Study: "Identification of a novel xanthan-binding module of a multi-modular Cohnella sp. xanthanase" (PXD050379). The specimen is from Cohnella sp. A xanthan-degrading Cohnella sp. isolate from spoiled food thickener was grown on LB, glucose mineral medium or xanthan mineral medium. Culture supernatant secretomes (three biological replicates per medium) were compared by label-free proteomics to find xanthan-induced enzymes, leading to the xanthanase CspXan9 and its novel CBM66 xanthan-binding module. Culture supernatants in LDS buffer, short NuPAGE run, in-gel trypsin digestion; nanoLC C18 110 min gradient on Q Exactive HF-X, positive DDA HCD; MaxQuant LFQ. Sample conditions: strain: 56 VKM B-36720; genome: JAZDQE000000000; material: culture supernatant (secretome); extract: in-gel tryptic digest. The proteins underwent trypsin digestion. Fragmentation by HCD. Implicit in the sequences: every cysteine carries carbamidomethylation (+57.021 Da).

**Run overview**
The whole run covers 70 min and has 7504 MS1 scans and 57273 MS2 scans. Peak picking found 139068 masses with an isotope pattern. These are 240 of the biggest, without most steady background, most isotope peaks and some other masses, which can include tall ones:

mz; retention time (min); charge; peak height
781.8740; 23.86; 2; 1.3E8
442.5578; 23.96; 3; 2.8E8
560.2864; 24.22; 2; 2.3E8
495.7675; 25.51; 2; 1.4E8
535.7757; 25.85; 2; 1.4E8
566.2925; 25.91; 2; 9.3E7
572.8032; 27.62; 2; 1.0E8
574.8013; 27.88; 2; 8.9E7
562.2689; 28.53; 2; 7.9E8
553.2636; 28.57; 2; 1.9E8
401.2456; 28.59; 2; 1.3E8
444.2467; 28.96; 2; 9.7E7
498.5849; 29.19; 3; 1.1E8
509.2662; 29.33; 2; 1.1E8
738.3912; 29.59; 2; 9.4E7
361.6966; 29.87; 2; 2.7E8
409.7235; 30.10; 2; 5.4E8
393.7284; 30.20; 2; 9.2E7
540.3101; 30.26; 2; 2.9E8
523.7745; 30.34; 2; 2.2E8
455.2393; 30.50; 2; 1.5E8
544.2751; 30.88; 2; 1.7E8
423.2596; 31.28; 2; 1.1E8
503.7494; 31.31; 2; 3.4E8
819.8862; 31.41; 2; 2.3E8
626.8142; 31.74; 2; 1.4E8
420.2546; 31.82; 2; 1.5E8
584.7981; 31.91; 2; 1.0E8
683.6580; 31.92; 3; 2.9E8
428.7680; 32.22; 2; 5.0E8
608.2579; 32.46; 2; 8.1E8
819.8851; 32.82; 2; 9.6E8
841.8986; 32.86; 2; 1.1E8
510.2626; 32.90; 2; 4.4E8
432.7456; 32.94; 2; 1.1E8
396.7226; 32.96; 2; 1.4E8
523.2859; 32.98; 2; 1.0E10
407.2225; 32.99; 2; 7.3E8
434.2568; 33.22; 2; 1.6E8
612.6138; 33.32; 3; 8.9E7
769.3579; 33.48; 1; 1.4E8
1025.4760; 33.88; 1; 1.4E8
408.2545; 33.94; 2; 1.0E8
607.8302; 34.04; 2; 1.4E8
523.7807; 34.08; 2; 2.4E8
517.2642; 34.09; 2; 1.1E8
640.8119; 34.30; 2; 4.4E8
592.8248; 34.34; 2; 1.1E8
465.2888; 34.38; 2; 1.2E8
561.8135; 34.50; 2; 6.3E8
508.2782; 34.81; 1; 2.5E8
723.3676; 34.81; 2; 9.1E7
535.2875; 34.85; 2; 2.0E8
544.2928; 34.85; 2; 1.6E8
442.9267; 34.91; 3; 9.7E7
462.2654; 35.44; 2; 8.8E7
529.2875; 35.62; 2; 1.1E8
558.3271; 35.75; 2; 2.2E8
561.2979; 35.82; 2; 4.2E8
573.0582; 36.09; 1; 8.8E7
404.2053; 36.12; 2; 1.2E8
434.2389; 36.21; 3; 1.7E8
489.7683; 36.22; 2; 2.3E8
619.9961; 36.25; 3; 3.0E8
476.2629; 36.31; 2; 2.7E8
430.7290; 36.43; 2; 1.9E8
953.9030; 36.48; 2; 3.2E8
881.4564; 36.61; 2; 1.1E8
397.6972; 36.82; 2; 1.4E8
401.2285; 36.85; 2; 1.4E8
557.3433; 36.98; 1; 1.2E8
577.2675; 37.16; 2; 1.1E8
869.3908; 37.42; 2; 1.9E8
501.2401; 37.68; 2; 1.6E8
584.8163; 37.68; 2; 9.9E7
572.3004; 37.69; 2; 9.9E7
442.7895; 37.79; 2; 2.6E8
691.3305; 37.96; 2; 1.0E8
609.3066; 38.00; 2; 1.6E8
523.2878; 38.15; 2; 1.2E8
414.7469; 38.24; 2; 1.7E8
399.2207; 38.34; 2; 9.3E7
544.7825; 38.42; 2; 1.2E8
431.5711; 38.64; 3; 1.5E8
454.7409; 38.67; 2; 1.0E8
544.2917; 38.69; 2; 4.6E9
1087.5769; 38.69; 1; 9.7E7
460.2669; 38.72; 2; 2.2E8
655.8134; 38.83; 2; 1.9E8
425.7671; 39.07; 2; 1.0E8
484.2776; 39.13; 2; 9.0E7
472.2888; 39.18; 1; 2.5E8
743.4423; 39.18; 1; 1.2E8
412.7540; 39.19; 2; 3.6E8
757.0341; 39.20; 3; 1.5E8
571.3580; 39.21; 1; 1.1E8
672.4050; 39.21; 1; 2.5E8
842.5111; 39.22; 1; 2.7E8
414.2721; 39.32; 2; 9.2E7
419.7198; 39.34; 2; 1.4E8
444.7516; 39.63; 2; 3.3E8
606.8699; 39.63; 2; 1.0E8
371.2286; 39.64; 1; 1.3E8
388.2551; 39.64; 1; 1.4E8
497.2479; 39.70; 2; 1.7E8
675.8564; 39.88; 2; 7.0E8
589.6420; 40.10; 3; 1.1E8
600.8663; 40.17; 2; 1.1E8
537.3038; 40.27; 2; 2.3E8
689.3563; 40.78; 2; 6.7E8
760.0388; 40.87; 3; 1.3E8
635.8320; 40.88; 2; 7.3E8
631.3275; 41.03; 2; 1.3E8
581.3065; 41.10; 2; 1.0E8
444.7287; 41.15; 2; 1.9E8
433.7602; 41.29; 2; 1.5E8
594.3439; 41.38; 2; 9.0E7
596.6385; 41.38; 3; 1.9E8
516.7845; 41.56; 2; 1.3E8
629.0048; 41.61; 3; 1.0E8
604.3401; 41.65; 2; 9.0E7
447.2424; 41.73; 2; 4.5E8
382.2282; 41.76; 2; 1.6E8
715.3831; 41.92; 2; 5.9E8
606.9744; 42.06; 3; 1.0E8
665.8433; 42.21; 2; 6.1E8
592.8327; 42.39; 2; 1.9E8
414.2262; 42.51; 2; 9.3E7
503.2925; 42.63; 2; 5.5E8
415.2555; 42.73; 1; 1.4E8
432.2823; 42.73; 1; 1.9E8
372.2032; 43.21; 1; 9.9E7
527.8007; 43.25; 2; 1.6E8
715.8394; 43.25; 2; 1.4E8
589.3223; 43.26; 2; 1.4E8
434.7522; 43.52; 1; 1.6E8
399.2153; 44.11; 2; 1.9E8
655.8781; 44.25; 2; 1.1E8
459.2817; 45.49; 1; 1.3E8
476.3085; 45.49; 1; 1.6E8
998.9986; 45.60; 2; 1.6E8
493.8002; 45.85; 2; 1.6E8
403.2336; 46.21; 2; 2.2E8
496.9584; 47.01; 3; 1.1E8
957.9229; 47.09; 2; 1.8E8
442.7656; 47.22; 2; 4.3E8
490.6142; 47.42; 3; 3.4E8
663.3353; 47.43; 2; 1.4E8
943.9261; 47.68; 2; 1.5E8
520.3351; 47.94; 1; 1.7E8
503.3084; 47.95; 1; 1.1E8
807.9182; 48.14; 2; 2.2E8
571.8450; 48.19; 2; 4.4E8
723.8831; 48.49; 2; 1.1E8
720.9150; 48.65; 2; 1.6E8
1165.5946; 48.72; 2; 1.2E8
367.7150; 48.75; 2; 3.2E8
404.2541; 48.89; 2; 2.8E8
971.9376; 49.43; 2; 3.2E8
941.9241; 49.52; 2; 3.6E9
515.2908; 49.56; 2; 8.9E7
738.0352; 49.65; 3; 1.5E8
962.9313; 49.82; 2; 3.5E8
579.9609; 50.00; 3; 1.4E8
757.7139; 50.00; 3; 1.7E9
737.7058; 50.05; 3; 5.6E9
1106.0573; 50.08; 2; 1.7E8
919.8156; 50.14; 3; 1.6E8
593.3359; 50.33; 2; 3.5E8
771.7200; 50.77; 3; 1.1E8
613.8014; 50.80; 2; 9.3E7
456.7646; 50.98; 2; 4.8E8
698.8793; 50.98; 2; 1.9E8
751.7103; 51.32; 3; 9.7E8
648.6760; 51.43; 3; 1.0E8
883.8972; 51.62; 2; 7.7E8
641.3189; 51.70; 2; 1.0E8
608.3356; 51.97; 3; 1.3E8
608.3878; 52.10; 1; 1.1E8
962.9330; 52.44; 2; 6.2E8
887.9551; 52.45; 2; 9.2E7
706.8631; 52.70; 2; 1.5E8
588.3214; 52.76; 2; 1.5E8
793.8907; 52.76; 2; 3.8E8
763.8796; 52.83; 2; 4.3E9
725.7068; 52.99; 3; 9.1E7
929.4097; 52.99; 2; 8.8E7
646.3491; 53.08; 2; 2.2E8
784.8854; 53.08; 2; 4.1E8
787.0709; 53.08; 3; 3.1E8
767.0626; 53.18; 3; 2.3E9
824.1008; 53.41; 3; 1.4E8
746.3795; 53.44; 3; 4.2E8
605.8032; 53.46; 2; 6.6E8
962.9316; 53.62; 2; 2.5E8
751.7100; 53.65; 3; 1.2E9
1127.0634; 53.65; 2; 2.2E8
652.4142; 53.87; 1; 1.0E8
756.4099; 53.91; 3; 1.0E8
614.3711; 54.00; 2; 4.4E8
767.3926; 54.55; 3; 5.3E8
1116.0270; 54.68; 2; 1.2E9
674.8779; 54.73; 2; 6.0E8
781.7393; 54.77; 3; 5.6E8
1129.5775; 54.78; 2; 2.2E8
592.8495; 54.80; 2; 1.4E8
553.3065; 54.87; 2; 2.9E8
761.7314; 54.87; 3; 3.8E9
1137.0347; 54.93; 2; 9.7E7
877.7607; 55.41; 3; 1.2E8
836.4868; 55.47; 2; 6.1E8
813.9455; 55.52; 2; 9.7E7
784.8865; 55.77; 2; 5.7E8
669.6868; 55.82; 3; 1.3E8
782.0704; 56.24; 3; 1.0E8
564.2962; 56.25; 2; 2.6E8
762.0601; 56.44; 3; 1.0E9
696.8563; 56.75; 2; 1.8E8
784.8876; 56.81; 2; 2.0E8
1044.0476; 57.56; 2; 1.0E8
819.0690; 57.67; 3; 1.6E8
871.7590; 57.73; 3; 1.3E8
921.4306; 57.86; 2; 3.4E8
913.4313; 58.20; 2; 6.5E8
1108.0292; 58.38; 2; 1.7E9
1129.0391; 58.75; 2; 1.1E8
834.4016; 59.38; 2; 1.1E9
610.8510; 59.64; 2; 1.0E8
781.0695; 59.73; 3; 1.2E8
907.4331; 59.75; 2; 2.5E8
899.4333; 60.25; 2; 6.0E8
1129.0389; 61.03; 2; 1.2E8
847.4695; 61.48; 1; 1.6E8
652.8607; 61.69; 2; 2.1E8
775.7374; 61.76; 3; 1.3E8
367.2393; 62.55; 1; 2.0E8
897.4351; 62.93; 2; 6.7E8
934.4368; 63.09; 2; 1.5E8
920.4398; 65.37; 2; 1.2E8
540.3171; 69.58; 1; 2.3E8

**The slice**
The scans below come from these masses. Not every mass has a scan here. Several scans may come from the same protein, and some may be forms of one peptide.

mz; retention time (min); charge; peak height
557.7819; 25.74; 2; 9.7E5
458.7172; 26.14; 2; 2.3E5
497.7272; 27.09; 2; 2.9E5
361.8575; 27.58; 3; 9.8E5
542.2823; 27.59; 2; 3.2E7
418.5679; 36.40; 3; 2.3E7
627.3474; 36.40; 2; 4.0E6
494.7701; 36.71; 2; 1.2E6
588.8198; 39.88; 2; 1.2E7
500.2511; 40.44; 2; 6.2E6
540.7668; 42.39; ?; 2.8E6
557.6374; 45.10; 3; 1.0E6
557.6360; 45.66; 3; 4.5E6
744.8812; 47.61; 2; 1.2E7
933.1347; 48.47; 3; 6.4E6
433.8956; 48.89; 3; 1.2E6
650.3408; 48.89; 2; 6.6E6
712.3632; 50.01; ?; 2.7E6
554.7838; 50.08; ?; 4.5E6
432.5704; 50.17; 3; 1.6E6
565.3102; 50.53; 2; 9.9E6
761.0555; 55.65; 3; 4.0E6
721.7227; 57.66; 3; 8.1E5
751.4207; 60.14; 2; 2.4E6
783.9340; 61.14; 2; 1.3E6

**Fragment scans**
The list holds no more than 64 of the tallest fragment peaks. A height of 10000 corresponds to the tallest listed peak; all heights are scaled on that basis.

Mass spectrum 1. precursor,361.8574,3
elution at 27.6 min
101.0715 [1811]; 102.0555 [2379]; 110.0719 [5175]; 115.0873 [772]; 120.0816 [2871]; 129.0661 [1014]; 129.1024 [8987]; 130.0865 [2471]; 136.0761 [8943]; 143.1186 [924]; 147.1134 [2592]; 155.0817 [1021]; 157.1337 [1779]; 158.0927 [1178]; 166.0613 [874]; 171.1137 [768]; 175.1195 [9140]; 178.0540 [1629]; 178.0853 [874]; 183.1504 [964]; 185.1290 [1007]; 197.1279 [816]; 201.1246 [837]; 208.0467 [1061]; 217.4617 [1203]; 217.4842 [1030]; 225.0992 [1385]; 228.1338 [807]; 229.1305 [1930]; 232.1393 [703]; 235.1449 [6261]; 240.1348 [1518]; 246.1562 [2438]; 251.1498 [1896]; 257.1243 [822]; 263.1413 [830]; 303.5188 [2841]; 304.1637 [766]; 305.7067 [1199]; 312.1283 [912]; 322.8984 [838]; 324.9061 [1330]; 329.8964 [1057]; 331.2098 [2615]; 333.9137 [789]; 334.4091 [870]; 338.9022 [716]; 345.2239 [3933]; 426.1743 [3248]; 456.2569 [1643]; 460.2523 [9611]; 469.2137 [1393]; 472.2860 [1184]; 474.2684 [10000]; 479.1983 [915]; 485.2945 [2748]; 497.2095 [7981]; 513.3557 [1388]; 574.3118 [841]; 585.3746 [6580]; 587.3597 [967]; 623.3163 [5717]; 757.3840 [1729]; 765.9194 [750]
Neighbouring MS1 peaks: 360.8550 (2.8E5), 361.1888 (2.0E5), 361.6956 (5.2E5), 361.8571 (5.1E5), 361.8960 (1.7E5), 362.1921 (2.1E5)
Likeliest peptide: HSSNALEVAR - 0.99
Source protein: Homocysteine synthase (KB449_21880, A0ABT6TLA0, Cohnella hashimotonis)
Fragment ions:
m/z 102.06: immonium E
m/z 110.07: immonium H
m/z 158.09: y1-17
m/z 175.12: y1
m/z 225.10: b2
m/z 229.13: y2-17
m/z 246.16: y2
m/z 312.13: b3
m/z 345.22: y3
m/z 426.17: b4
m/z 456.26: y4-18
m/z 469.21: a5
m/z 474.27: y4
m/z 479.20: b5-18
m/z 497.21: b5
m/z 587.36: y5

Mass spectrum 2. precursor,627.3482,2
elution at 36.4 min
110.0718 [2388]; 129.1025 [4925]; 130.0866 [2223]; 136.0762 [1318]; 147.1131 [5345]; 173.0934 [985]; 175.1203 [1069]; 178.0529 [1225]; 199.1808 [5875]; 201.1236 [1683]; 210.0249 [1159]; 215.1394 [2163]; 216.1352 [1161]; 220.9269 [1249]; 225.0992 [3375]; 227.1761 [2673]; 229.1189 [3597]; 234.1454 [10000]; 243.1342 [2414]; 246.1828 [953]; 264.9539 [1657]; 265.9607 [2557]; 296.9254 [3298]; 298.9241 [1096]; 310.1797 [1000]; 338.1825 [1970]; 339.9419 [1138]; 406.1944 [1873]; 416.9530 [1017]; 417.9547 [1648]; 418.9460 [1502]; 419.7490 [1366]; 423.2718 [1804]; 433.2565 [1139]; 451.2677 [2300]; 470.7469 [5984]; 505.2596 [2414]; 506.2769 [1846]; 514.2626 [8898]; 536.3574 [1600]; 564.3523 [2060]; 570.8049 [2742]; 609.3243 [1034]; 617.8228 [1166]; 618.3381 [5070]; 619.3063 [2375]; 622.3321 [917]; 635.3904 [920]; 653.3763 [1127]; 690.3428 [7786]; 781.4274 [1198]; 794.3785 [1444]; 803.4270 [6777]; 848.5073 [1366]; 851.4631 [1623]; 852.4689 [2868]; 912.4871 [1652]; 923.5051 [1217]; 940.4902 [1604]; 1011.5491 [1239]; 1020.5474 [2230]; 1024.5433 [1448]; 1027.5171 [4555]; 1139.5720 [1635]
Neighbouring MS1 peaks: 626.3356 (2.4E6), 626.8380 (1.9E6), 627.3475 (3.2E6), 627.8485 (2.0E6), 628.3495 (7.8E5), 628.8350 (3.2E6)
Likeliest peptide: LLSHLANVGDSK - 0.99
Source protein: Homocysteine synthase (KB449_21880, A0ABT6TLA0, Cohnella hashimotonis)
Fragment ions:
m/z 110.07: immonium H
m/z 129.10: y1-18
m/z 130.09: y1-17
m/z 147.11: y1
m/z 199.18: a2
m/z 201.12: int LS
m/z 216.14: y2-18
m/z 225.10: int SH
m/z 227.18: b2
m/z 234.15: y2
m/z 338.18: int LSH
m/z 406.19: y4
m/z 423.27: a4
m/z 433.26: b4-18
m/z 451.27: b4
m/z 470.75: y9(2+)
m/z 505.26: y5
m/z 514.26: y10(2+)
m/z 536.36: a5
m/z 564.35: b5
m/z 570.80: y11(2+)
m/z 618.34: precursor-18(2+)
m/z 619.31: y6
m/z 635.39: b6
m/z 690.34: y7
m/z 803.43: y8
m/z 848.51: b8
m/z 940.49: y9
m/z 1020.55: b10
m/z 1027.52: y10

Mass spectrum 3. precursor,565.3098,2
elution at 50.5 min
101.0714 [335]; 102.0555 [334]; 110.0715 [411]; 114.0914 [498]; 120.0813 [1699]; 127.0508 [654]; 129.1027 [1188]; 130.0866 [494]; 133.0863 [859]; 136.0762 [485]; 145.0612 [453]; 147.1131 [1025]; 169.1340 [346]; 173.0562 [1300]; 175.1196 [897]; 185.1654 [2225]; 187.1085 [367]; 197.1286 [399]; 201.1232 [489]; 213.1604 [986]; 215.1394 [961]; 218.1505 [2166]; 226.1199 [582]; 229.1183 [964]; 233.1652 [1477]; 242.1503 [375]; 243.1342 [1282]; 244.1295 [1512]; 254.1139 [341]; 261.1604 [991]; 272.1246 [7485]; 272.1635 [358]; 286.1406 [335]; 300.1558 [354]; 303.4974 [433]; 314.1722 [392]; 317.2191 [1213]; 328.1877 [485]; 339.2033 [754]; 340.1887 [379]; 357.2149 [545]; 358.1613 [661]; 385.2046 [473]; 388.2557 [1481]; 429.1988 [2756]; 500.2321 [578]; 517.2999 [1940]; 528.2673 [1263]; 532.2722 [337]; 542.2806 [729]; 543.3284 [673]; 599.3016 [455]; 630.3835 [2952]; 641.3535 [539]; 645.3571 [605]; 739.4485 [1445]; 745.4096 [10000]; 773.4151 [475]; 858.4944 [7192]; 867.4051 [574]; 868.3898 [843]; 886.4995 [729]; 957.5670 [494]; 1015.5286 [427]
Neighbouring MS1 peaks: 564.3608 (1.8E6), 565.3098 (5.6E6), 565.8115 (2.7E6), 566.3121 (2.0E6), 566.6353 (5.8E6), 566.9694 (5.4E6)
Likeliest peptide: GDVLDIEAVAK - 0.99
Source protein: Homocysteine synthase (KB449_21880, A0ABT6TLA0, Cohnella hashimotonis)
Fragment ions:
m/z 102.06: immonium E
m/z 129.10: y1-18
m/z 130.09: y1-17
m/z 145.06: a2
m/z 147.11: y1
m/z 173.06: b2
m/z 185.17: int VL-28
m/z 201.12: y2-17
m/z 213.16: int VL
m/z 215.14: int IE-28
m/z 218.15: y2
m/z 229.12: int LD
m/z 242.15: int AVA
m/z 243.13: int IE
m/z 244.13: a3
m/z 254.11: b3-18
m/z 272.12: b3
m/z 300.16: int EAV
m/z 314.17: int IEA
m/z 317.22: y3
m/z 328.19: int DVL
m/z 357.21: a4
m/z 358.16: int DIE
m/z 385.20: b4
m/z 388.26: y4
m/z 429.20: int DIEA
m/z 500.23: b5
m/z 517.30: y5
m/z 630.38: y6
m/z 745.41: y7
m/z 858.49: y8
m/z 957.57: y9

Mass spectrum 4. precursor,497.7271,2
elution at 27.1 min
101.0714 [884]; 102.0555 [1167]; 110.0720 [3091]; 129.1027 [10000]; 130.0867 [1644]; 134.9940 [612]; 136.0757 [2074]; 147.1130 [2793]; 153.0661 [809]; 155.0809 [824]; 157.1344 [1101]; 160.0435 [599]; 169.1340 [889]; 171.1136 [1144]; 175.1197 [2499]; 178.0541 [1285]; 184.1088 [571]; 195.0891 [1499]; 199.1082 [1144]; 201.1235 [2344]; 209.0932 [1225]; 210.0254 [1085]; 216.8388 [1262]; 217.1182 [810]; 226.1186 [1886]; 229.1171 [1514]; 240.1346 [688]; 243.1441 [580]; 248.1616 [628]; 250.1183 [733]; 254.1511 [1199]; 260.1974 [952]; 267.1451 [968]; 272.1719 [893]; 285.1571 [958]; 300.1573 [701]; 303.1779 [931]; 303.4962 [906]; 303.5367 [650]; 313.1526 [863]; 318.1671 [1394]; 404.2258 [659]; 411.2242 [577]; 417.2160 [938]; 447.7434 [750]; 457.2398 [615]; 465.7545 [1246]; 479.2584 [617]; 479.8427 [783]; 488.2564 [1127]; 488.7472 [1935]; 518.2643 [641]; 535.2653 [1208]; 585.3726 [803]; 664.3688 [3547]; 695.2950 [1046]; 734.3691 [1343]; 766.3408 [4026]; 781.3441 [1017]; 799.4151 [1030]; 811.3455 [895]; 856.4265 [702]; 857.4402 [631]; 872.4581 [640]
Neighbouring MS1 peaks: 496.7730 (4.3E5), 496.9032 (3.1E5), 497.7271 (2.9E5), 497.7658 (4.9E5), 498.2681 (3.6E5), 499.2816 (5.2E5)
Likeliest peptide: VEACMSAAR - 0.99
Source protein: 2,3-diketo-5-methylthiopentyl-1-phosphate enolase (KB449_11250, A0ABT6TFC4, Cohnella hashimotonis)
Fragment ions:
m/z 102.06: immonium E
m/z 175.12: y1
m/z 201.12: a2
m/z 229.12: b2
m/z 300.16: b3
m/z 404.23: y4
m/z 535.27: y5
m/z 695.30: y6
m/z 766.34: y7

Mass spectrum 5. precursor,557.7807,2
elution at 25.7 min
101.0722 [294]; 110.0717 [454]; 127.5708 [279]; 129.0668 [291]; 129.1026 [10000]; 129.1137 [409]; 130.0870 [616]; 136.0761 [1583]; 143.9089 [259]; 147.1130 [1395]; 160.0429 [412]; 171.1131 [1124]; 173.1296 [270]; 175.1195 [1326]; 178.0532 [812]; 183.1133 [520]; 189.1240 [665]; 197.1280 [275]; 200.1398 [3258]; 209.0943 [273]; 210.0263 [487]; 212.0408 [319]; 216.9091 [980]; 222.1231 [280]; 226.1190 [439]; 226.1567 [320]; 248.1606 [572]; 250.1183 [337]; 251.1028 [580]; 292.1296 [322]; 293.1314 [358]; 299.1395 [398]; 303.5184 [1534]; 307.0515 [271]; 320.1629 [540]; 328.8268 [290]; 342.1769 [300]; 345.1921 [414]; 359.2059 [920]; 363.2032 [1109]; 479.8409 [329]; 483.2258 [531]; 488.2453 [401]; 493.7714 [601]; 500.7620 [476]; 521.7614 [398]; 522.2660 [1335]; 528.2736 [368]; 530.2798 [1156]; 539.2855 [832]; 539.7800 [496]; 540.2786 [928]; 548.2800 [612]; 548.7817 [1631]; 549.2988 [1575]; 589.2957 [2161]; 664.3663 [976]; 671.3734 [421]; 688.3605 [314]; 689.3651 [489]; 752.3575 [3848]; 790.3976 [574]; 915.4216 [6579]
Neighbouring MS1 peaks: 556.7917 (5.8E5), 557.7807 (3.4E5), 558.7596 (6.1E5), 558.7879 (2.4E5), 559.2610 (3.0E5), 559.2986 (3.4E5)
Likeliest peptide: AKYYTEPSR - 0.99
Source protein: IMP dehydrogenase (KB449_17555, A0ABT6TIX2, Cohnella hashimotonis)
Fragment ions:
m/z 129.11: immonium R
m/z 136.08: immonium Y
m/z 175.12: y1
m/z 183.11: b2-17
m/z 200.14: b2
m/z 342.18: y3-17
m/z 345.19: b3-18
m/z 359.21: y3
m/z 363.20: b3
m/z 488.25: y4
m/z 522.27: y8(2+)
m/z 548.78: precursor-18(2+)
m/z 589.30: y5
m/z 752.36: y6
m/z 915.42: y7

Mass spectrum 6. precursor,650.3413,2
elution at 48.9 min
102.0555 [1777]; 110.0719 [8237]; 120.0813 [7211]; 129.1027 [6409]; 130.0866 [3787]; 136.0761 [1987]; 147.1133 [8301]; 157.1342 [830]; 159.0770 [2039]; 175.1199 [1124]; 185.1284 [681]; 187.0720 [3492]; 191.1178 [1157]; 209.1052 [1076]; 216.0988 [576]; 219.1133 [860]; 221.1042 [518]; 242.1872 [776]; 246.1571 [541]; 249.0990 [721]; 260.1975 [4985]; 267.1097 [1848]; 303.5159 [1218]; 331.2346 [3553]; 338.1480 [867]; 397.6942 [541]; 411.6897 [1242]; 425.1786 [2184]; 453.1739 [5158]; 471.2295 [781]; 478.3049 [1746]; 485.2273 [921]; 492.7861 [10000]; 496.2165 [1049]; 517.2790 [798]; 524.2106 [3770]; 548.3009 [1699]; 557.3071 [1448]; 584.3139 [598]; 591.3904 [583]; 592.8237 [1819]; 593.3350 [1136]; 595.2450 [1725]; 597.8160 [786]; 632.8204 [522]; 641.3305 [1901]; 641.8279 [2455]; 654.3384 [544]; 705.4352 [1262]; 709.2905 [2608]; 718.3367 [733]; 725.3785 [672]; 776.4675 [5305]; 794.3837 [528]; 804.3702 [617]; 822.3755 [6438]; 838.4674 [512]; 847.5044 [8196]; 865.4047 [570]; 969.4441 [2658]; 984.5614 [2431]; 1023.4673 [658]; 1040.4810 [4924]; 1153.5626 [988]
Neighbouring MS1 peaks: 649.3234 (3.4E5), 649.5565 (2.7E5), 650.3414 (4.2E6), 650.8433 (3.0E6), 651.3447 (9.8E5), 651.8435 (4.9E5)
Likeliest peptide: DAEHAANLFALK - 0.99
Source protein: Homocysteine synthase (KB449_21880, A0ABT6TLA0, Cohnella hashimotonis)
Fragment ions:
m/z 102.06: immonium E
m/z 110.07: immonium H
m/z 120.08: immonium F
m/z 129.10: y1-18
m/z 130.09: y1-17
m/z 147.11: y1
m/z 157.13: int AL-28
m/z 159.08: a2
m/z 185.13: int AL
m/z 187.07: b2
m/z 191.12: int FA-28
m/z 209.11: int HA
m/z 219.11: int FA
m/z 242.19: y2-18
m/z 249.10: int EH-18
m/z 260.20: y2
m/z 267.11: int EH
m/z 331.23: y3
m/z 338.15: int AEH
m/z 411.69: b8(2+)
m/z 425.18: a4
m/z 453.17: b4
m/z 478.30: y4
m/z 485.23: b9(2+)
m/z 492.79: y9(2+)
m/z 496.22: a5
m/z 524.21: b5
m/z 548.30: y10-18(2+)
m/z 557.31: y10(2+)
m/z 584.31: y11-17(2+)
m/z 591.39: y5
m/z 592.82: y11(2+)
m/z 595.25: b6
m/z 641.33: precursor-18(2+)
m/z 641.83: precursor-17(2+)
m/z 705.44: y6
m/z 709.29: b7
m/z 776.47: y7
m/z 794.38: a8
m/z 804.37: b8-18
m/z 822.38: b8
m/z 847.50: y8
m/z 969.44: b9
m/z 984.56: y9
m/z 1040.48: b10
m/z 1153.56: b11

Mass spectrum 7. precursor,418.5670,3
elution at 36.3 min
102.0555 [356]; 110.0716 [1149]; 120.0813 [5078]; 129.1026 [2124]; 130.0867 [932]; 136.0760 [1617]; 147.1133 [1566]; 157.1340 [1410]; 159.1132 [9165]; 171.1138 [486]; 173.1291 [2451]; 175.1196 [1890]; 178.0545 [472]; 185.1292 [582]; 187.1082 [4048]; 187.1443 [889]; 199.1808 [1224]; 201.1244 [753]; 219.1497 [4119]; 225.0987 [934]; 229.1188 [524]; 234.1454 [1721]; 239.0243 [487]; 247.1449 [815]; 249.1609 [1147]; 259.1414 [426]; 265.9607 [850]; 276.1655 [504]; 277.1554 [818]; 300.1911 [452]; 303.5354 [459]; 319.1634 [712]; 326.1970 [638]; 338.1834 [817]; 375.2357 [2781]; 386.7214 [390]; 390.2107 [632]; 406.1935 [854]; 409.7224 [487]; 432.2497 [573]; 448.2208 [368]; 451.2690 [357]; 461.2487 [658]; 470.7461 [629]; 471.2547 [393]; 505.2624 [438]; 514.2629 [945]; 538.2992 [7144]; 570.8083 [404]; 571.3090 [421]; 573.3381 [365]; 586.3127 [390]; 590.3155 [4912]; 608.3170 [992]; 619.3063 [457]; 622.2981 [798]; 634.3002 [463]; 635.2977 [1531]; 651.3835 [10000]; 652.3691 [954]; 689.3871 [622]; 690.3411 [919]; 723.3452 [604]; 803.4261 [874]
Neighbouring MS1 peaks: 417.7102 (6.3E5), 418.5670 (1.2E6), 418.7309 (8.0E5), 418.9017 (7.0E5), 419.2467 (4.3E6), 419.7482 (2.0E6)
The same neutral mass as scan 2, at another charge and at about the same time. The peaks in common include that scan's y4, y5, y6, y7, y8, y9(2+), y10(2+) and y11(2+).
Likeliest peptide: LLSHLANVGDSK - 0.90
Source protein: Homocysteine synthase (KB449_21880, A0ABT6TLA0, Cohnella hashimotonis)
Fragment ions:
m/z 110.07: immonium H
m/z 129.10: y1-18
m/z 130.09: y1-17
m/z 147.11: y1
m/z 199.18: a2
m/z 234.15: y2
m/z 406.19: y4
m/z 451.27: b4
m/z 470.75: y9(2+)
m/z 505.26: y5
m/z 514.26: y10(2+)
m/z 570.81: y11(2+)
m/z 571.31: y11(2+) 13C
m/z 619.31: y6
m/z 690.34: y7
m/z 803.43: y8

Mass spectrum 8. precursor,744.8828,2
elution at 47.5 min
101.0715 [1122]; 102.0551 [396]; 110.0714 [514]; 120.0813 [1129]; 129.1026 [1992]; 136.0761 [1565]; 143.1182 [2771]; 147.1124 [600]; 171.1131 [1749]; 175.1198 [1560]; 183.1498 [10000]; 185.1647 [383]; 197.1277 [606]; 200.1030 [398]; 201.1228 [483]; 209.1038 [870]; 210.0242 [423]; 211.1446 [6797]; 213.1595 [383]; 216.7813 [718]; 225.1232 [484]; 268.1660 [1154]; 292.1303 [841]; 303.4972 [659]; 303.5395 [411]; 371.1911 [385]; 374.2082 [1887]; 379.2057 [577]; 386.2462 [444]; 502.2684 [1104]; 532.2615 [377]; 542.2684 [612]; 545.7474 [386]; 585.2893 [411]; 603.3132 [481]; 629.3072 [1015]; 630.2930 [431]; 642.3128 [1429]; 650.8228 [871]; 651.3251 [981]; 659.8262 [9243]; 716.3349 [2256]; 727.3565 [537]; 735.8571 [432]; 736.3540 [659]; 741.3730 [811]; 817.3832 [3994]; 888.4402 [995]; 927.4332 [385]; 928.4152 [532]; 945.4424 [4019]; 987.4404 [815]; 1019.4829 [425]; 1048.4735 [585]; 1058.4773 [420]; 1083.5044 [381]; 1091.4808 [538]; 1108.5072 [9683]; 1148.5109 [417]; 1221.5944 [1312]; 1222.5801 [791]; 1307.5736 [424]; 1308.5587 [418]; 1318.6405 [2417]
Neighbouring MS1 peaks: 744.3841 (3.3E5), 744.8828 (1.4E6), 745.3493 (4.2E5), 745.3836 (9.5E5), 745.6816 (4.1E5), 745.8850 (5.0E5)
Likeliest peptide: AVPIYQTSSYGFR - 0.99
Source protein: Homocysteine synthase (KB449_21880, A0ABT6TLA0, Cohnella hashimotonis)
Fragment ions:
m/z 101.07: immonium Q
m/z 120.08: immonium F
m/z 136.08: immonium Y
m/z 143.12: a2
m/z 171.11: b2
m/z 175.12: y1
m/z 183.15: int PI-28
m/z 197.13: int VP
m/z 211.14: int PI
m/z 268.17: b3
m/z 292.13: int YQ
m/z 374.21: int PIY
m/z 379.21: y3
m/z 502.27: int PIYQ
m/z 542.27: y4
m/z 545.75: y9-18(2+)
m/z 603.31: int PIYQT
m/z 629.31: y5
m/z 650.82: y11-18(2+)
m/z 651.33: y11-18(2+) 13C
m/z 659.83: y11(2+)
m/z 716.33: y6
m/z 736.35: precursor-17(2+)
m/z 817.38: y7
m/z 927.43: y8-18
m/z 928.42: y8-17
m/z 945.44: y8
m/z 1091.48: y9-17
m/z 1108.51: y9
m/z 1221.59: y10
m/z 1318.64: y11

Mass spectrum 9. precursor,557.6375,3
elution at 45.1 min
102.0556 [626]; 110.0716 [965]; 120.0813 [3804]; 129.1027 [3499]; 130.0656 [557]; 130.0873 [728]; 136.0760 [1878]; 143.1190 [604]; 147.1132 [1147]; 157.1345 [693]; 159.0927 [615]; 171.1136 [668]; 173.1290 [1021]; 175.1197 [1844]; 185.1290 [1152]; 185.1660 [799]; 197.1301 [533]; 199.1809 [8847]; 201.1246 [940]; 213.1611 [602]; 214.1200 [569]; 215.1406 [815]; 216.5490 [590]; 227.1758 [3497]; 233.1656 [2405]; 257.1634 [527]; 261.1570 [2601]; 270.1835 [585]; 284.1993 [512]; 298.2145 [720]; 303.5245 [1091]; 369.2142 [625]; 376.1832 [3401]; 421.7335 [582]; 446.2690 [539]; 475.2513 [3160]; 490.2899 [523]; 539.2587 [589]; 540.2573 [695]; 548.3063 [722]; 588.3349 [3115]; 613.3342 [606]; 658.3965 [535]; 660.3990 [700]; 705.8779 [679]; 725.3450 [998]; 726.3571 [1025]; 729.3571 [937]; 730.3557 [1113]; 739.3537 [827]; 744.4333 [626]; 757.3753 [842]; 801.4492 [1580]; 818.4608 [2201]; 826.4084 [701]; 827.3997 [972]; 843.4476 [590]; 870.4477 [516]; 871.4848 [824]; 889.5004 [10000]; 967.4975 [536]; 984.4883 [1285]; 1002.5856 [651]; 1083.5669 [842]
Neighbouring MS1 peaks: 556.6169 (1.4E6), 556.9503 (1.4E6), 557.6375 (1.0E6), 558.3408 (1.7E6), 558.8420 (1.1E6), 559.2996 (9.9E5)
Likeliest peptide: FIGGHGTSIGGVIVDGGK - 0.99
Source protein: Homocysteine synthase (KB449_21880, A0ABT6TLA0, Cohnella hashimotonis)
Fragment ions:
m/z 110.07: immonium H
m/z 120.08: immonium F
m/z 129.10: y1-18
m/z 130.09: y1-17
m/z 147.11: y1
m/z 214.12: int GGV
m/z 233.17: a2
m/z 261.16: b2
m/z 270.18: int GVI
m/z 376.18: y4
m/z 475.25: y5
m/z 588.33: y6
m/z 705.88: b15(2+)
m/z 739.35: b8-18
m/z 744.43: y8
m/z 757.38: b8
m/z 801.45: y9
m/z 870.45: b9
m/z 984.49: b11
m/z 1083.57: b12

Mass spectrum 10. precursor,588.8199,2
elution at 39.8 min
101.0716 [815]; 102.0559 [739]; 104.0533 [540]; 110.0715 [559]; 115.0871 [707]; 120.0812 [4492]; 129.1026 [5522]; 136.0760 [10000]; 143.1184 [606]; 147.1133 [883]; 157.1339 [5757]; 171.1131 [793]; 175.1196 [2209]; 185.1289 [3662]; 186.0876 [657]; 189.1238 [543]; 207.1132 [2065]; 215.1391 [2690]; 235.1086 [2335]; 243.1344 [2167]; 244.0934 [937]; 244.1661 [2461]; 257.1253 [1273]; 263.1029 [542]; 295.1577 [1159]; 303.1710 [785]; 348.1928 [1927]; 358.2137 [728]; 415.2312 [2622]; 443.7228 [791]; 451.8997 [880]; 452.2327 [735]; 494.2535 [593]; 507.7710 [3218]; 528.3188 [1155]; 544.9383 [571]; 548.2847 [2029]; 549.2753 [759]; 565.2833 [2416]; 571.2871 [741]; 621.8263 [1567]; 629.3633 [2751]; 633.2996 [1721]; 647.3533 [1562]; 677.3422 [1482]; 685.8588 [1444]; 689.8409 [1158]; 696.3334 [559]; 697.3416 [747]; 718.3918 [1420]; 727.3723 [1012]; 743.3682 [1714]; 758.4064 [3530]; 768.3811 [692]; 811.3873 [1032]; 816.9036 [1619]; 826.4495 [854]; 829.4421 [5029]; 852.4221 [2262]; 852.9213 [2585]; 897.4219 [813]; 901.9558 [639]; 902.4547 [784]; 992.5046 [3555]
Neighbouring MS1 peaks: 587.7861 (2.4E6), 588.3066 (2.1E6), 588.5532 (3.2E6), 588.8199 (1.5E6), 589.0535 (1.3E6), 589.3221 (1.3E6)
Likeliest peptide: ALYAETIGNPK - 0.99
Source protein: Homocysteine synthase (KB449_21880, A0ABT6TLA0, Cohnella hashimotonis)
Fragment ions:
m/z 102.06: immonium E
m/z 129.10: y1-18
m/z 136.08: immonium Y
m/z 147.11: y1
m/z 157.13: a2
m/z 185.13: b2
m/z 244.17: y2
m/z 348.19: b3
m/z 358.21: y3
m/z 415.23: y4
m/z 528.32: y5
m/z 629.36: y6
m/z 758.41: y7
m/z 829.44: y8
m/z 992.50: y9

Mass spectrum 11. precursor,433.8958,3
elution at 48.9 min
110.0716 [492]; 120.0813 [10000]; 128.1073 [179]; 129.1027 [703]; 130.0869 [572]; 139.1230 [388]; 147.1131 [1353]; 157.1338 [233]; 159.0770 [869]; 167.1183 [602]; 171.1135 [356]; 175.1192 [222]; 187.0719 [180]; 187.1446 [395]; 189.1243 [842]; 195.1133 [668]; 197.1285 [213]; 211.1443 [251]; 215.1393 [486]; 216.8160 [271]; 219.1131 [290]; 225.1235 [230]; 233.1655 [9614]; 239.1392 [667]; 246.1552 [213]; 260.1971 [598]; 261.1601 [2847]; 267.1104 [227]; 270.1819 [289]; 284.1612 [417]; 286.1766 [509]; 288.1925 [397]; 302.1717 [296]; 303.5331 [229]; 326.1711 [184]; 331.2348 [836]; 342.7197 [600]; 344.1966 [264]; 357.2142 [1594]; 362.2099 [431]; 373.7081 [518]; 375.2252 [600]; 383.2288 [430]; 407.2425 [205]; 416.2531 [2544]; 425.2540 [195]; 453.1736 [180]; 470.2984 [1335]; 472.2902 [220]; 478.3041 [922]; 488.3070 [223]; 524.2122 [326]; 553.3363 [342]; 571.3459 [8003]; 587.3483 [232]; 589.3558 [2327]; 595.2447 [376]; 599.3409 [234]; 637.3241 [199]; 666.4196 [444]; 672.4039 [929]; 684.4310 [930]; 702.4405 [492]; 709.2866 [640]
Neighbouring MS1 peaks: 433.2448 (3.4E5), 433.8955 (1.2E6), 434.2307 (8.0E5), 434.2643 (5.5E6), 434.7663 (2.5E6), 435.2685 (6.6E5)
The same neutral mass as scan 6, in a different charge state and at about the same time. Recurring here: scan 6's b4, b5, b6, b7, y1, y2, y3 and y4.
Likeliest peptide: DAEHAANLFALK - 0.99
Source protein: Homocysteine synthase (KB449_21880, A0ABT6TLA0, Cohnella hashimotonis)
Fragment ions:
m/z 110.07: immonium H
m/z 120.08: immonium F
m/z 129.10: y1-18
m/z 130.09: y1-17
m/z 147.11: y1
m/z 159.08: a2
m/z 187.07: b2
m/z 260.20: y2
m/z 331.23: y3
m/z 453.17: b4
m/z 478.30: y4
m/z 524.21: b5
m/z 595.24: b6
m/z 709.29: b7

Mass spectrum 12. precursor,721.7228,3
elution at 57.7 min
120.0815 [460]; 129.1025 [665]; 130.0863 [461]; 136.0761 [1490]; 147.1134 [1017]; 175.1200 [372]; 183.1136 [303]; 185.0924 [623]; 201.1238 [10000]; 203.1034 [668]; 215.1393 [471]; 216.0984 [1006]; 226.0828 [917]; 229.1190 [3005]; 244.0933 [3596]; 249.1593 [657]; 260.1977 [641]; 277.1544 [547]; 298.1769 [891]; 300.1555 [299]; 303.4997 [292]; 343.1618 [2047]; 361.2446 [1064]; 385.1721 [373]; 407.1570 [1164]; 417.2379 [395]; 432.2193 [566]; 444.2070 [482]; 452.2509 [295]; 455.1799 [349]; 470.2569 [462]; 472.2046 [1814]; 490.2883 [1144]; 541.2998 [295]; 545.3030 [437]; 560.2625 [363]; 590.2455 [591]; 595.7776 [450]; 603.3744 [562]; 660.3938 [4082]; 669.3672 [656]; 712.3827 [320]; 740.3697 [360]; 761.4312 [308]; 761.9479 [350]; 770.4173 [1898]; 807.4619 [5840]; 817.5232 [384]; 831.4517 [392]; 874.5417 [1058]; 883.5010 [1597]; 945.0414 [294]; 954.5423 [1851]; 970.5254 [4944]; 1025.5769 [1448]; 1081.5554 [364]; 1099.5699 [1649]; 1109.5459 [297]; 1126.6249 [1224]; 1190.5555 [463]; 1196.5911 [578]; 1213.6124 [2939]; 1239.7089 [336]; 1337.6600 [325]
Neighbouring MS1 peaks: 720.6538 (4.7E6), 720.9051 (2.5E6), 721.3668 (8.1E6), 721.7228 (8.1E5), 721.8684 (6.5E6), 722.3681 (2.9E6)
Likeliest peptide: PSYHGVVYSEAVGPIAYIIK - 0.80
Source protein: Homocysteine synthase (KB449_21880, A0ABT6TLA0, Cohnella hashimotonis), if the peptide is right
Fragment ions:
m/z 129.10: y1-18
m/z 130.09: y1-17
m/z 136.08: immonium Y
m/z 147.11: y1
m/z 185.09: b2
m/z 260.20: y2
m/z 560.26: b10(2+)
m/z 595.78: b11(2+)
m/z 712.38: a7
m/z 740.37: b7
m/z 817.52: y7
m/z 831.45: y16-17(2+)
m/z 874.54: y8
m/z 1190.56: b11

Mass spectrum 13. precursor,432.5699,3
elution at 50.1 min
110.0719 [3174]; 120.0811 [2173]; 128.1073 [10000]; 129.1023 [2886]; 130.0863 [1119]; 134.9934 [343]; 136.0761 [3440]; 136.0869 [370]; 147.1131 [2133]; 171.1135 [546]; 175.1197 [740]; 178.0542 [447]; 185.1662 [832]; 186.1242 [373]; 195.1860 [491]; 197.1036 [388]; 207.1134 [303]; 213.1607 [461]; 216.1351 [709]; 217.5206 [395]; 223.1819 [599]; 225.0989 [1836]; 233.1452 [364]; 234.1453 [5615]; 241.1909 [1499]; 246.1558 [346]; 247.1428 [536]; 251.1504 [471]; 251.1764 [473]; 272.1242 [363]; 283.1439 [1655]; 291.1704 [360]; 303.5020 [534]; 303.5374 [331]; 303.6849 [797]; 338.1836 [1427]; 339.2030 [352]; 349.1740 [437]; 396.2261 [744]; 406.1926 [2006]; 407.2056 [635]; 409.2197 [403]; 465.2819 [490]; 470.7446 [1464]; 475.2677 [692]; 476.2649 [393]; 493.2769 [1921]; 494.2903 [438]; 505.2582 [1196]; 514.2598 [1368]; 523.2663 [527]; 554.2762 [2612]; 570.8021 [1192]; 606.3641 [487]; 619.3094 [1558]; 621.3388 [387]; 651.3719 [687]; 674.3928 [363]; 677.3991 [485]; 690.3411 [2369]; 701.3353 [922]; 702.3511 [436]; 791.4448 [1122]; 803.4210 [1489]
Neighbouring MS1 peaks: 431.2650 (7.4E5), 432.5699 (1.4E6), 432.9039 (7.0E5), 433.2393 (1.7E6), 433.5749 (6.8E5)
Compared with scan 2, this peptide measures about 42.01 Da heavier. The peaks in common include scan 2's y4, y5, y6, y7, y8, y9(2+), y10(2+) and y11(2+). Shifted by that mass: scan 2's b4 to 493.28, b5 to 606.36, b6 to 677.40.
Likeliest peptide: [Acetyl]-LLSHLANVGDSK - 0.90
Source protein: Homocysteine synthase (KB449_21880, A0ABT6TLA0, Cohnella hashimotonis)
Fragment ions:
m/z 110.07: immonium H
m/z 128.11: a1
m/z 129.10: y1-18
m/z 130.09: y1-17
m/z 147.11: y1
m/z 197.10: int SH-28
m/z 216.14: y2-18
m/z 225.10: int SH
m/z 234.15: y2
m/z 241.19: a2
m/z 247.14: b4(2+)
m/z 251.15: int HL
m/z 251.18: b2-18
m/z 272.12: int VGD
m/z 303.68: b5(2+)
m/z 338.18: int LSH
m/z 339.20: b6(2+)
m/z 349.17: y3
m/z 396.23: b7(2+)
m/z 406.19: y4
m/z 409.22: int SHLA
m/z 465.28: a4
m/z 470.74: y9(2+)
m/z 475.27: b4-18
m/z 493.28: b4
m/z 505.26: y5
m/z 514.26: y10(2+)
m/z 523.27: b10-17(2+)
m/z 570.80: y11(2+)
m/z 606.36: b5
m/z 619.31: y6
m/z 677.40: b6
m/z 690.34: y7
m/z 791.44: b7
m/z 803.42: y8

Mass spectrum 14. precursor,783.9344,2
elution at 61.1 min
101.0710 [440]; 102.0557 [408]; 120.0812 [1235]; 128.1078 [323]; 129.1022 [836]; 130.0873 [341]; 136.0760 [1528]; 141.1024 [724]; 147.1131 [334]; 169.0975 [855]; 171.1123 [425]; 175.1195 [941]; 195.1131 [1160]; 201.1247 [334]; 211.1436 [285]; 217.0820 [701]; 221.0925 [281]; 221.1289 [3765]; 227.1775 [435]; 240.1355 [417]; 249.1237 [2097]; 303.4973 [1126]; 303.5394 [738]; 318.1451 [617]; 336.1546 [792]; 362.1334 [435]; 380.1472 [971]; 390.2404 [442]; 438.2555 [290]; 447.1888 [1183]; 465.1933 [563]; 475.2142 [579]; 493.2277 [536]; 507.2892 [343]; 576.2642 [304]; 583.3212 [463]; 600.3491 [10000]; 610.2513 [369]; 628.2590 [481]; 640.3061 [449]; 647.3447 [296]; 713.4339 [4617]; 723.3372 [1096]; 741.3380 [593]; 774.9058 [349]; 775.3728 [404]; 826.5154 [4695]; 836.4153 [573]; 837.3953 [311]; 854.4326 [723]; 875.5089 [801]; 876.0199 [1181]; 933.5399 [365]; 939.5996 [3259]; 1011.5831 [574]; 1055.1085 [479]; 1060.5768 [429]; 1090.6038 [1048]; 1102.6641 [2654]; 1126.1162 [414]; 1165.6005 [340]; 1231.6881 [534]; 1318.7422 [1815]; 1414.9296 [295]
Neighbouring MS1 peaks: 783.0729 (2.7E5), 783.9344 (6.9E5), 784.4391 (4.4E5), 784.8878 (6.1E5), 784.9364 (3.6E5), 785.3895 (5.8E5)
Likeliest peptide: TFSEYLLIPNLTR - 0.99
Source protein: IMP dehydrogenase (KB449_17555, A0ABT6TIX2, Cohnella hashimotonis)
Fragment ions:
m/z 102.06: immonium E
m/z 120.08: immonium F
m/z 136.08: immonium Y
m/z 175.12: y1
m/z 211.14: int IP
m/z 217.08: int SE
m/z 221.13: a2
m/z 227.18: int LL
m/z 249.12: b2
m/z 318.15: b3-18
m/z 336.15: b3
m/z 362.13: int SEY-18
m/z 380.15: int SEY
m/z 390.24: int YLL
m/z 447.19: b4-18
m/z 465.19: b4
m/z 493.23: int SEYL
m/z 583.32: y5-17
m/z 600.35: y5
m/z 610.25: b5-18
m/z 628.26: b5
m/z 713.43: y6
m/z 723.34: b6-18
m/z 741.34: b6
m/z 826.52: y7
m/z 836.42: b7-18
m/z 854.43: b7
m/z 939.60: y8
m/z 1102.66: y9
m/z 1231.69: y10
m/z 1318.74: y11

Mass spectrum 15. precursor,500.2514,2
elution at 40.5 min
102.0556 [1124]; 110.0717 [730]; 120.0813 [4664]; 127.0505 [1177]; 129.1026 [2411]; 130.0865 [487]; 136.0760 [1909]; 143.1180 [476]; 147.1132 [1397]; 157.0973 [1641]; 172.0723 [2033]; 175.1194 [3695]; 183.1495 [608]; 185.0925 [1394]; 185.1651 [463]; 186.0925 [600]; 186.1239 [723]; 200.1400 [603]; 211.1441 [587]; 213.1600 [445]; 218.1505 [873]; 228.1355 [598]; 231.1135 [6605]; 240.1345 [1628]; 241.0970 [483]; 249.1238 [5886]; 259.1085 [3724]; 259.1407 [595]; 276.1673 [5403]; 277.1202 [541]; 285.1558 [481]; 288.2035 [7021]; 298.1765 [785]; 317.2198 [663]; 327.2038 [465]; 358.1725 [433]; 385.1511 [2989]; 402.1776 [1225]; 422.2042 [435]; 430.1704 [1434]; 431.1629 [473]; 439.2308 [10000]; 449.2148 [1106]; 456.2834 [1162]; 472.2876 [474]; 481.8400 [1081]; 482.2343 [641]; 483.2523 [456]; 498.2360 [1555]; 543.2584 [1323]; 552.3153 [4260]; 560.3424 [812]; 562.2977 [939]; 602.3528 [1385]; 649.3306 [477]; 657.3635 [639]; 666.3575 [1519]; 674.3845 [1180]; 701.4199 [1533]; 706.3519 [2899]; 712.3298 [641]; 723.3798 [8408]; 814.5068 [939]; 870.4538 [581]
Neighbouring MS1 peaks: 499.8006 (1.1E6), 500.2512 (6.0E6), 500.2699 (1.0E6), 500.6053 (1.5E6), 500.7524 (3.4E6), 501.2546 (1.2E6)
Likeliest peptide: EFGNIYTR - 0.99
Source protein: Homocysteine synthase (KB449_21880, A0ABT6TLA0, Cohnella hashimotonis)
Fragment ions:
m/z 102.06: a1
m/z 120.08: immonium F
m/z 136.08: immonium Y
m/z 172.07: int GN
m/z 175.12: y1
m/z 200.14: int NI-28
m/z 228.14: int NI
m/z 249.12: a2
m/z 259.11: b2-18
m/z 259.14: y2-17
m/z 276.17: y2
m/z 277.12: b2
m/z 285.16: int GNI
m/z 422.20: y3-17
m/z 430.17: b4-18
m/z 439.23: y3
m/z 543.26: b5-18
m/z 552.32: y4
m/z 649.33: y5-17
m/z 666.36: y5
m/z 706.35: y6-17
m/z 723.38: y6
m/z 870.45: y7

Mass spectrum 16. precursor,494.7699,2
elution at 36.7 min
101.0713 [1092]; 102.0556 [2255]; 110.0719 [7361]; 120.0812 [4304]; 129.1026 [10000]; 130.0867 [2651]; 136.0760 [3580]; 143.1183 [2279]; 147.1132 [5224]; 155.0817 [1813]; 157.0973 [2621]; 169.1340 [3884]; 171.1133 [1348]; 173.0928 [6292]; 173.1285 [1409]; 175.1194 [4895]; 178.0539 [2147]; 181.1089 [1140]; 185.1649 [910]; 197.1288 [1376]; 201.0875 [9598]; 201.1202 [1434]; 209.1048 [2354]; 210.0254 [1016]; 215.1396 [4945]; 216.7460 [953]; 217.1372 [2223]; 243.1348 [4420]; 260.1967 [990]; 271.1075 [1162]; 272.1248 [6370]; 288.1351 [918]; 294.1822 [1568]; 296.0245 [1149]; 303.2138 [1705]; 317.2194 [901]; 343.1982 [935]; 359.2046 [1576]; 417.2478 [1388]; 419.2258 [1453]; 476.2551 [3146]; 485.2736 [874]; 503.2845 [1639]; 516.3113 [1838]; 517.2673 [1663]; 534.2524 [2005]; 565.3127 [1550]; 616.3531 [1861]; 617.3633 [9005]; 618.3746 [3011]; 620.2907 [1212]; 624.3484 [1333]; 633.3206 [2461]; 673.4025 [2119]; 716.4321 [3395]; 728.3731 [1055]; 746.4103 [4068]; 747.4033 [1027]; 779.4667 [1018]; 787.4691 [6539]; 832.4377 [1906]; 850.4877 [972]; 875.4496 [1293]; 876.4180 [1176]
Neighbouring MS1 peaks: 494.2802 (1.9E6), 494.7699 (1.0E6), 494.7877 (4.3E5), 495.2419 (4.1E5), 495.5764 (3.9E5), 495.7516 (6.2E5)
Likeliest peptide: LELVDQGSK - 0.99
Source protein: DUF5057 domain-containing protein (KB449_05050, A0ABT6TBV2, Cohnella hashimotonis)
Fragment ions:
m/z 101.07: immonium Q
m/z 102.06: immonium E
m/z 129.10: y1-18
m/z 130.09: y1-17
m/z 147.11: y1
m/z 215.14: a2
m/z 243.13: b2
m/z 419.23: y4
m/z 534.25: y5
m/z 633.32: y6
m/z 746.41: y7
m/z 875.45: y8

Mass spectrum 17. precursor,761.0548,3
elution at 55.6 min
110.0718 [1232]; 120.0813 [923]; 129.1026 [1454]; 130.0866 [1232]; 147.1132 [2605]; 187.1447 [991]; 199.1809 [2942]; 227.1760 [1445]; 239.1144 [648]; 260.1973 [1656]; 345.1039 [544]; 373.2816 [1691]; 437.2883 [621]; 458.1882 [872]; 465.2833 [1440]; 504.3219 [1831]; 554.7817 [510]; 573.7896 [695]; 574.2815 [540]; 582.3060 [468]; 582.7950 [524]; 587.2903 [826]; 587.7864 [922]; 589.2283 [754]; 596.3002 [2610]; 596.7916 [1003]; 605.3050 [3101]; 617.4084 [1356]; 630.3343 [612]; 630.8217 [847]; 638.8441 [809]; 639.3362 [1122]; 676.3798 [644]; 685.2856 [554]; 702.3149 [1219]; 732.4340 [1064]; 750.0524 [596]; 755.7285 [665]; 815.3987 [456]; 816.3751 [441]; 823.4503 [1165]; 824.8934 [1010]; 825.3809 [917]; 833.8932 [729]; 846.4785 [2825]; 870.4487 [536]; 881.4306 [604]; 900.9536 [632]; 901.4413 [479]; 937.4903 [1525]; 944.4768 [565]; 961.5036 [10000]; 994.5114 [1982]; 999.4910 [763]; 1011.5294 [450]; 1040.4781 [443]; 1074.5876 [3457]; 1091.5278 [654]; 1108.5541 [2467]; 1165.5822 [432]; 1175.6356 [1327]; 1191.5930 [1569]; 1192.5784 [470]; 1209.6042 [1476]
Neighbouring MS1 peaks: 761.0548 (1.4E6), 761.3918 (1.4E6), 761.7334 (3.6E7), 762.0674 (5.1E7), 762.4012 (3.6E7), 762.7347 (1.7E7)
Likeliest peptide: DAEHAANLFALKEFGNIYTR with an M+1 precursor - 0.60
Source protein: Homocysteine synthase (KB449_21880, A0ABT6TLA0, Cohnella hashimotonis), if the peptide is right
Fragment ions:
m/z 110.07: immonium H
m/z 120.08: immonium F
m/z 870.45: y7
m/z 999.49: y8
m/z 1040.48: b10

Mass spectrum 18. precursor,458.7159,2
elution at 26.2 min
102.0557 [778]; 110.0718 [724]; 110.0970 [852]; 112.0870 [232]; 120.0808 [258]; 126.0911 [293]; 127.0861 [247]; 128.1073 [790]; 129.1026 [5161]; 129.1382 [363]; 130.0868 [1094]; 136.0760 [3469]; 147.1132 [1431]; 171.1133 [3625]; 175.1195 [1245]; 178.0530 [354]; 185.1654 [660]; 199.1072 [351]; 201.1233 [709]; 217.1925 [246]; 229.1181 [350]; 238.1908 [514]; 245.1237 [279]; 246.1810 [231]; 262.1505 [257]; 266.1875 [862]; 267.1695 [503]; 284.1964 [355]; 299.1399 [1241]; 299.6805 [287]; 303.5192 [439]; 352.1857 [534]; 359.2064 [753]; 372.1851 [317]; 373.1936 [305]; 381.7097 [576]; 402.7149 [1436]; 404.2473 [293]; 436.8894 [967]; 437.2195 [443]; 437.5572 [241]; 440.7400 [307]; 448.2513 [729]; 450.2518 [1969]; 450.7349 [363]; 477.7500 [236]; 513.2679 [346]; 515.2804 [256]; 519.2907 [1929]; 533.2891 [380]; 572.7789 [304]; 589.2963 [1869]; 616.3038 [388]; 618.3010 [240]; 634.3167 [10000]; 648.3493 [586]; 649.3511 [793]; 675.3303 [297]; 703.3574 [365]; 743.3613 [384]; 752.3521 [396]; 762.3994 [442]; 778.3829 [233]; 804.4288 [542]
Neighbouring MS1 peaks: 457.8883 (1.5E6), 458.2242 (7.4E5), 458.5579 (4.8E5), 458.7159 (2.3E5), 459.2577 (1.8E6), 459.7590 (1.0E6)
Likeliest peptide: YYTEPSR with an M+1 precursor - 0.80
Source protein: IMP dehydrogenase (KB449_17555, A0ABT6TIX2, Cohnella hashimotonis), if the peptide is right
Fragment ions:
m/z 102.06: immonium E
m/z 112.09: immonium R-17
m/z 136.08: immonium Y
m/z 175.12: y1
m/z 245.12: y2-17
m/z 262.15: y2
m/z 299.14: a2
m/z 359.21: y3
m/z 589.30: y5
m/z 752.35: y6

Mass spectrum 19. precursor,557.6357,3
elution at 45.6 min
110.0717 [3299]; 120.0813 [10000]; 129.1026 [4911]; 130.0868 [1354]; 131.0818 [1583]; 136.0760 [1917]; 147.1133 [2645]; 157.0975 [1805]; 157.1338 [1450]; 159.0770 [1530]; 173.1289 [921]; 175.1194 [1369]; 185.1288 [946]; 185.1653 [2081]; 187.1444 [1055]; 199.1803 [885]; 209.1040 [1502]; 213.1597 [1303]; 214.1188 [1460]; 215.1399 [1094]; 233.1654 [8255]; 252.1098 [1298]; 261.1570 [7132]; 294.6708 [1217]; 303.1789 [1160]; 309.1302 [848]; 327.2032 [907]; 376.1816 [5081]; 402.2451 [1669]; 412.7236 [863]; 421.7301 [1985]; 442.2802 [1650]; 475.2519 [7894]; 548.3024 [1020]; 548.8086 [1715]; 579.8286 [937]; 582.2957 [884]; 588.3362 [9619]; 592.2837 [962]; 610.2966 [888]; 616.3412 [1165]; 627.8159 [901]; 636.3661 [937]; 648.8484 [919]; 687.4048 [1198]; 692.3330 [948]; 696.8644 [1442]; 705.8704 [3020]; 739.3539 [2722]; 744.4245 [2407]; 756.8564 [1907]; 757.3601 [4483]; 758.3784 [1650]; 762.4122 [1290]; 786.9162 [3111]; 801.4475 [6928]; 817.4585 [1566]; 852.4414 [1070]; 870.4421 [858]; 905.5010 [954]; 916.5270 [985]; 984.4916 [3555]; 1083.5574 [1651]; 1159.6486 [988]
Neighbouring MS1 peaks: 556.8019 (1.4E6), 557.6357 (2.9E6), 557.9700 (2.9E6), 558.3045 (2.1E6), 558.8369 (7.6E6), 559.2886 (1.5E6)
The same precursor as scan 9. The peaks in common include that scan's b12, b15(2+), y1, y4, y5, y6, y8 and y9.
Likeliest peptide: FIGGHGTSIGGVIVDGGK - 0.99
Source protein: Homocysteine synthase (KB449_21880, A0ABT6TLA0, Cohnella hashimotonis)
Fragment ions:
m/z 110.07: immonium H
m/z 120.08: immonium F
m/z 129.10: y1-18
m/z 130.09: y1-17
m/z 131.08: y3(2+)
m/z 147.11: y1
m/z 157.10: int GV
m/z 159.08: int GT
m/z 185.17: int VI-28
m/z 213.16: int VI
m/z 214.12: int GGV
m/z 233.17: a2
m/z 252.11: int GGH
m/z 261.16: b2
m/z 294.67: y6(2+)
m/z 309.13: int GGHG
m/z 327.20: int IGGV
m/z 376.18: y4
m/z 475.25: y5
m/z 588.34: y6
m/z 648.85: y14(2+)
m/z 687.40: y7
m/z 696.86: b15-18(2+)
m/z 705.87: b15(2+)
m/z 739.35: b8-18
m/z 744.42: y8
m/z 757.36: b8
m/z 762.41: y17(2+)
m/z 801.45: y9
m/z 852.44: b9-18
m/z 870.44: b9
m/z 984.49: b11
m/z 1083.56: b12
m/z 1159.65: y13

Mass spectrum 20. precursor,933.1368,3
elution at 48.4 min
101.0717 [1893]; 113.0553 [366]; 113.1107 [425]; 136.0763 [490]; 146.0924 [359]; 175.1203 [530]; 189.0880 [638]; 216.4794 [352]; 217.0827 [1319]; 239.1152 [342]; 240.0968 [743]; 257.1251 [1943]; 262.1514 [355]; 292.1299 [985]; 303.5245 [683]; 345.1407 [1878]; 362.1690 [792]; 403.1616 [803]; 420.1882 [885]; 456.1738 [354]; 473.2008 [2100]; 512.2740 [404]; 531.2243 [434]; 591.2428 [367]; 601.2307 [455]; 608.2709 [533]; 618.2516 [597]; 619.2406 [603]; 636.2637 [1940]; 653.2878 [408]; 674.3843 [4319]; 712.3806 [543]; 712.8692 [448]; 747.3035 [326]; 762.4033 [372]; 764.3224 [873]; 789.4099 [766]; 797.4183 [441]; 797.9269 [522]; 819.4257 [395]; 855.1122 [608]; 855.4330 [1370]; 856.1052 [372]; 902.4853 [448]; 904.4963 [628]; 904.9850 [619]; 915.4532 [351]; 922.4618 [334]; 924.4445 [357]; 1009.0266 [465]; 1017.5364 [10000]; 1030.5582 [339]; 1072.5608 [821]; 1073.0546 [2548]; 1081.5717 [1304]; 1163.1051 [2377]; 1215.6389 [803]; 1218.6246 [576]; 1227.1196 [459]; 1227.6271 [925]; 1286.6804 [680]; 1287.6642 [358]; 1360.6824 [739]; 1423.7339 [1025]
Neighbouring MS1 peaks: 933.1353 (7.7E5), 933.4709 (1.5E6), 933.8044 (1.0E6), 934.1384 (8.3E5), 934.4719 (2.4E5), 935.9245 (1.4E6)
Likeliest peptide: SEQQYQPETLAVHAGQQIDPTTLSR - 0.99
Source protein: Homocysteine synthase (KB449_21880, A0ABT6TLA0, Cohnella hashimotonis)
Fragment ions:
m/z 101.07: immonium Q
m/z 136.08: immonium Y
m/z 175.12: y1
m/z 189.09: a2
m/z 217.08: b2
m/z 257.13: int QQ
m/z 262.15: y2
m/z 292.13: int QY
m/z 345.14: b3
m/z 420.19: int QQY
m/z 456.17: b4-17
m/z 473.20: b4
m/z 512.27: int PETLA
m/z 608.27: a5
m/z 618.25: b5-18
m/z 619.24: b5-17
m/z 636.26: b5
m/z 674.38: y6
m/z 712.38: y13(2+)
m/z 747.30: b6-17
m/z 764.32: b6
m/z 789.41: y7
m/z 797.42: y15(2+)
m/z 797.93: y15(2+) 13C
m/z 902.49: y8
m/z 904.50: y17(2+)
m/z 1009.03: y19-17(2+)
m/z 1017.54: y19(2+)
m/z 1030.56: y9
m/z 1072.56: y20-18(2+)
m/z 1073.05: y20-17(2+)
m/z 1081.57: y20(2+)
m/z 1163.11: y21(2+)
m/z 1215.64: y11
m/z 1218.62: y22-17(2+)
m/z 1227.12: y22(2+)
m/z 1227.63: y22(2+) 13C
m/z 1286.68: y12
m/z 1423.73: y13

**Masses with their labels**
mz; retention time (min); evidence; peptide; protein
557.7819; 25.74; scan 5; AKYYTEPSR; IMP dehydrogenase (A0ABT6TIX2)
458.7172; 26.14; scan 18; YYTEPSR with an M+1 precursor (uncertain); IMP dehydrogenase (A0ABT6TIX2), if the peptide is right
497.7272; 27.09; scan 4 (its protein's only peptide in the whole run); VEACMSAAR; 2,3-diketo-5-methylthiopentyl-1-phosphate enolase (A0ABT6TFC4) (rests on one peptide)
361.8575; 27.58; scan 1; HSSNALEVAR; Homocysteine synthase (A0ABT6TLA0)
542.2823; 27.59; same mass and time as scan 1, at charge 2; HSSNALEVAR; Homocysteine synthase (A0ABT6TLA0)
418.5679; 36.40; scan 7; LLSHLANVGDSK; Homocysteine synthase (A0ABT6TLA0)
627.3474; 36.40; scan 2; LLSHLANVGDSK; Homocysteine synthase (A0ABT6TLA0)
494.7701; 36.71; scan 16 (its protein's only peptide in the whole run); LELVDQGSK; DUF5057 domain-containing protein (A0ABT6TBV2) (rests on one peptide)
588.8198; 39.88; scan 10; ALYAETIGNPK; Homocysteine synthase (A0ABT6TLA0)
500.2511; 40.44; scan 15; EFGNIYTR; Homocysteine synthase (A0ABT6TLA0)
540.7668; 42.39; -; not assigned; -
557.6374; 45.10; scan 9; FIGGHGTSIGGVIVDGGK; Homocysteine synthase (A0ABT6TLA0)
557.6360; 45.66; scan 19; FIGGHGTSIGGVIVDGGK; Homocysteine synthase (A0ABT6TLA0)
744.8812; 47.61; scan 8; AVPIYQTSSYGFR; Homocysteine synthase (A0ABT6TLA0)
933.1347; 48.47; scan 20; SEQQYQPETLAVHAGQQIDPTTLSR; Homocysteine synthase (A0ABT6TLA0)
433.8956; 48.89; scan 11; DAEHAANLFALK; Homocysteine synthase (A0ABT6TLA0)
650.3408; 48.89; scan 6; DAEHAANLFALK; Homocysteine synthase (A0ABT6TLA0)
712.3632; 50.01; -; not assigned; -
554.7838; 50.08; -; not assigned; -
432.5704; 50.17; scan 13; [Acetyl]-LLSHLANVGDSK; Homocysteine synthase (A0ABT6TLA0)
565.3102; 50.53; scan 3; GDVLDIEAVAK; Homocysteine synthase (A0ABT6TLA0)
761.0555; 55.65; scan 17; DAEHAANLFALKEFGNIYTR with an M+1 precursor (uncertain); Homocysteine synthase (A0ABT6TLA0), if the peptide is right
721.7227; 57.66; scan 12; PSYHGVVYSEAVGPIAYIIK (uncertain); Homocysteine synthase (A0ABT6TLA0), if the peptide is right
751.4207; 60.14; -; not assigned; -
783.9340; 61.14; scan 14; TFSEYLLIPNLTR; IMP dehydrogenase (A0ABT6TIX2)

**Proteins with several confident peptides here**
- Scans 1, 2, 3, 6, 7, 8, 9, 10, 11, 13, 15, 19 and 20: 9 peptides of Homocysteine synthase (KB449_21880, A0ABT6TLA0, Cohnella hashimotonis). These scans cover residues 2-59, 151-172, 210-227, 298-307 and 364-375 of its 429 residues. Scans 12 and 17 may belong here too.
- Scans 5 and 14: 2 peptides of IMP dehydrogenase (KB449_17555, A0ABT6TIX2, Cohnella hashimotonis). These scans cover residues 2-23 of its 499 residues. Scan 18 may belong here too.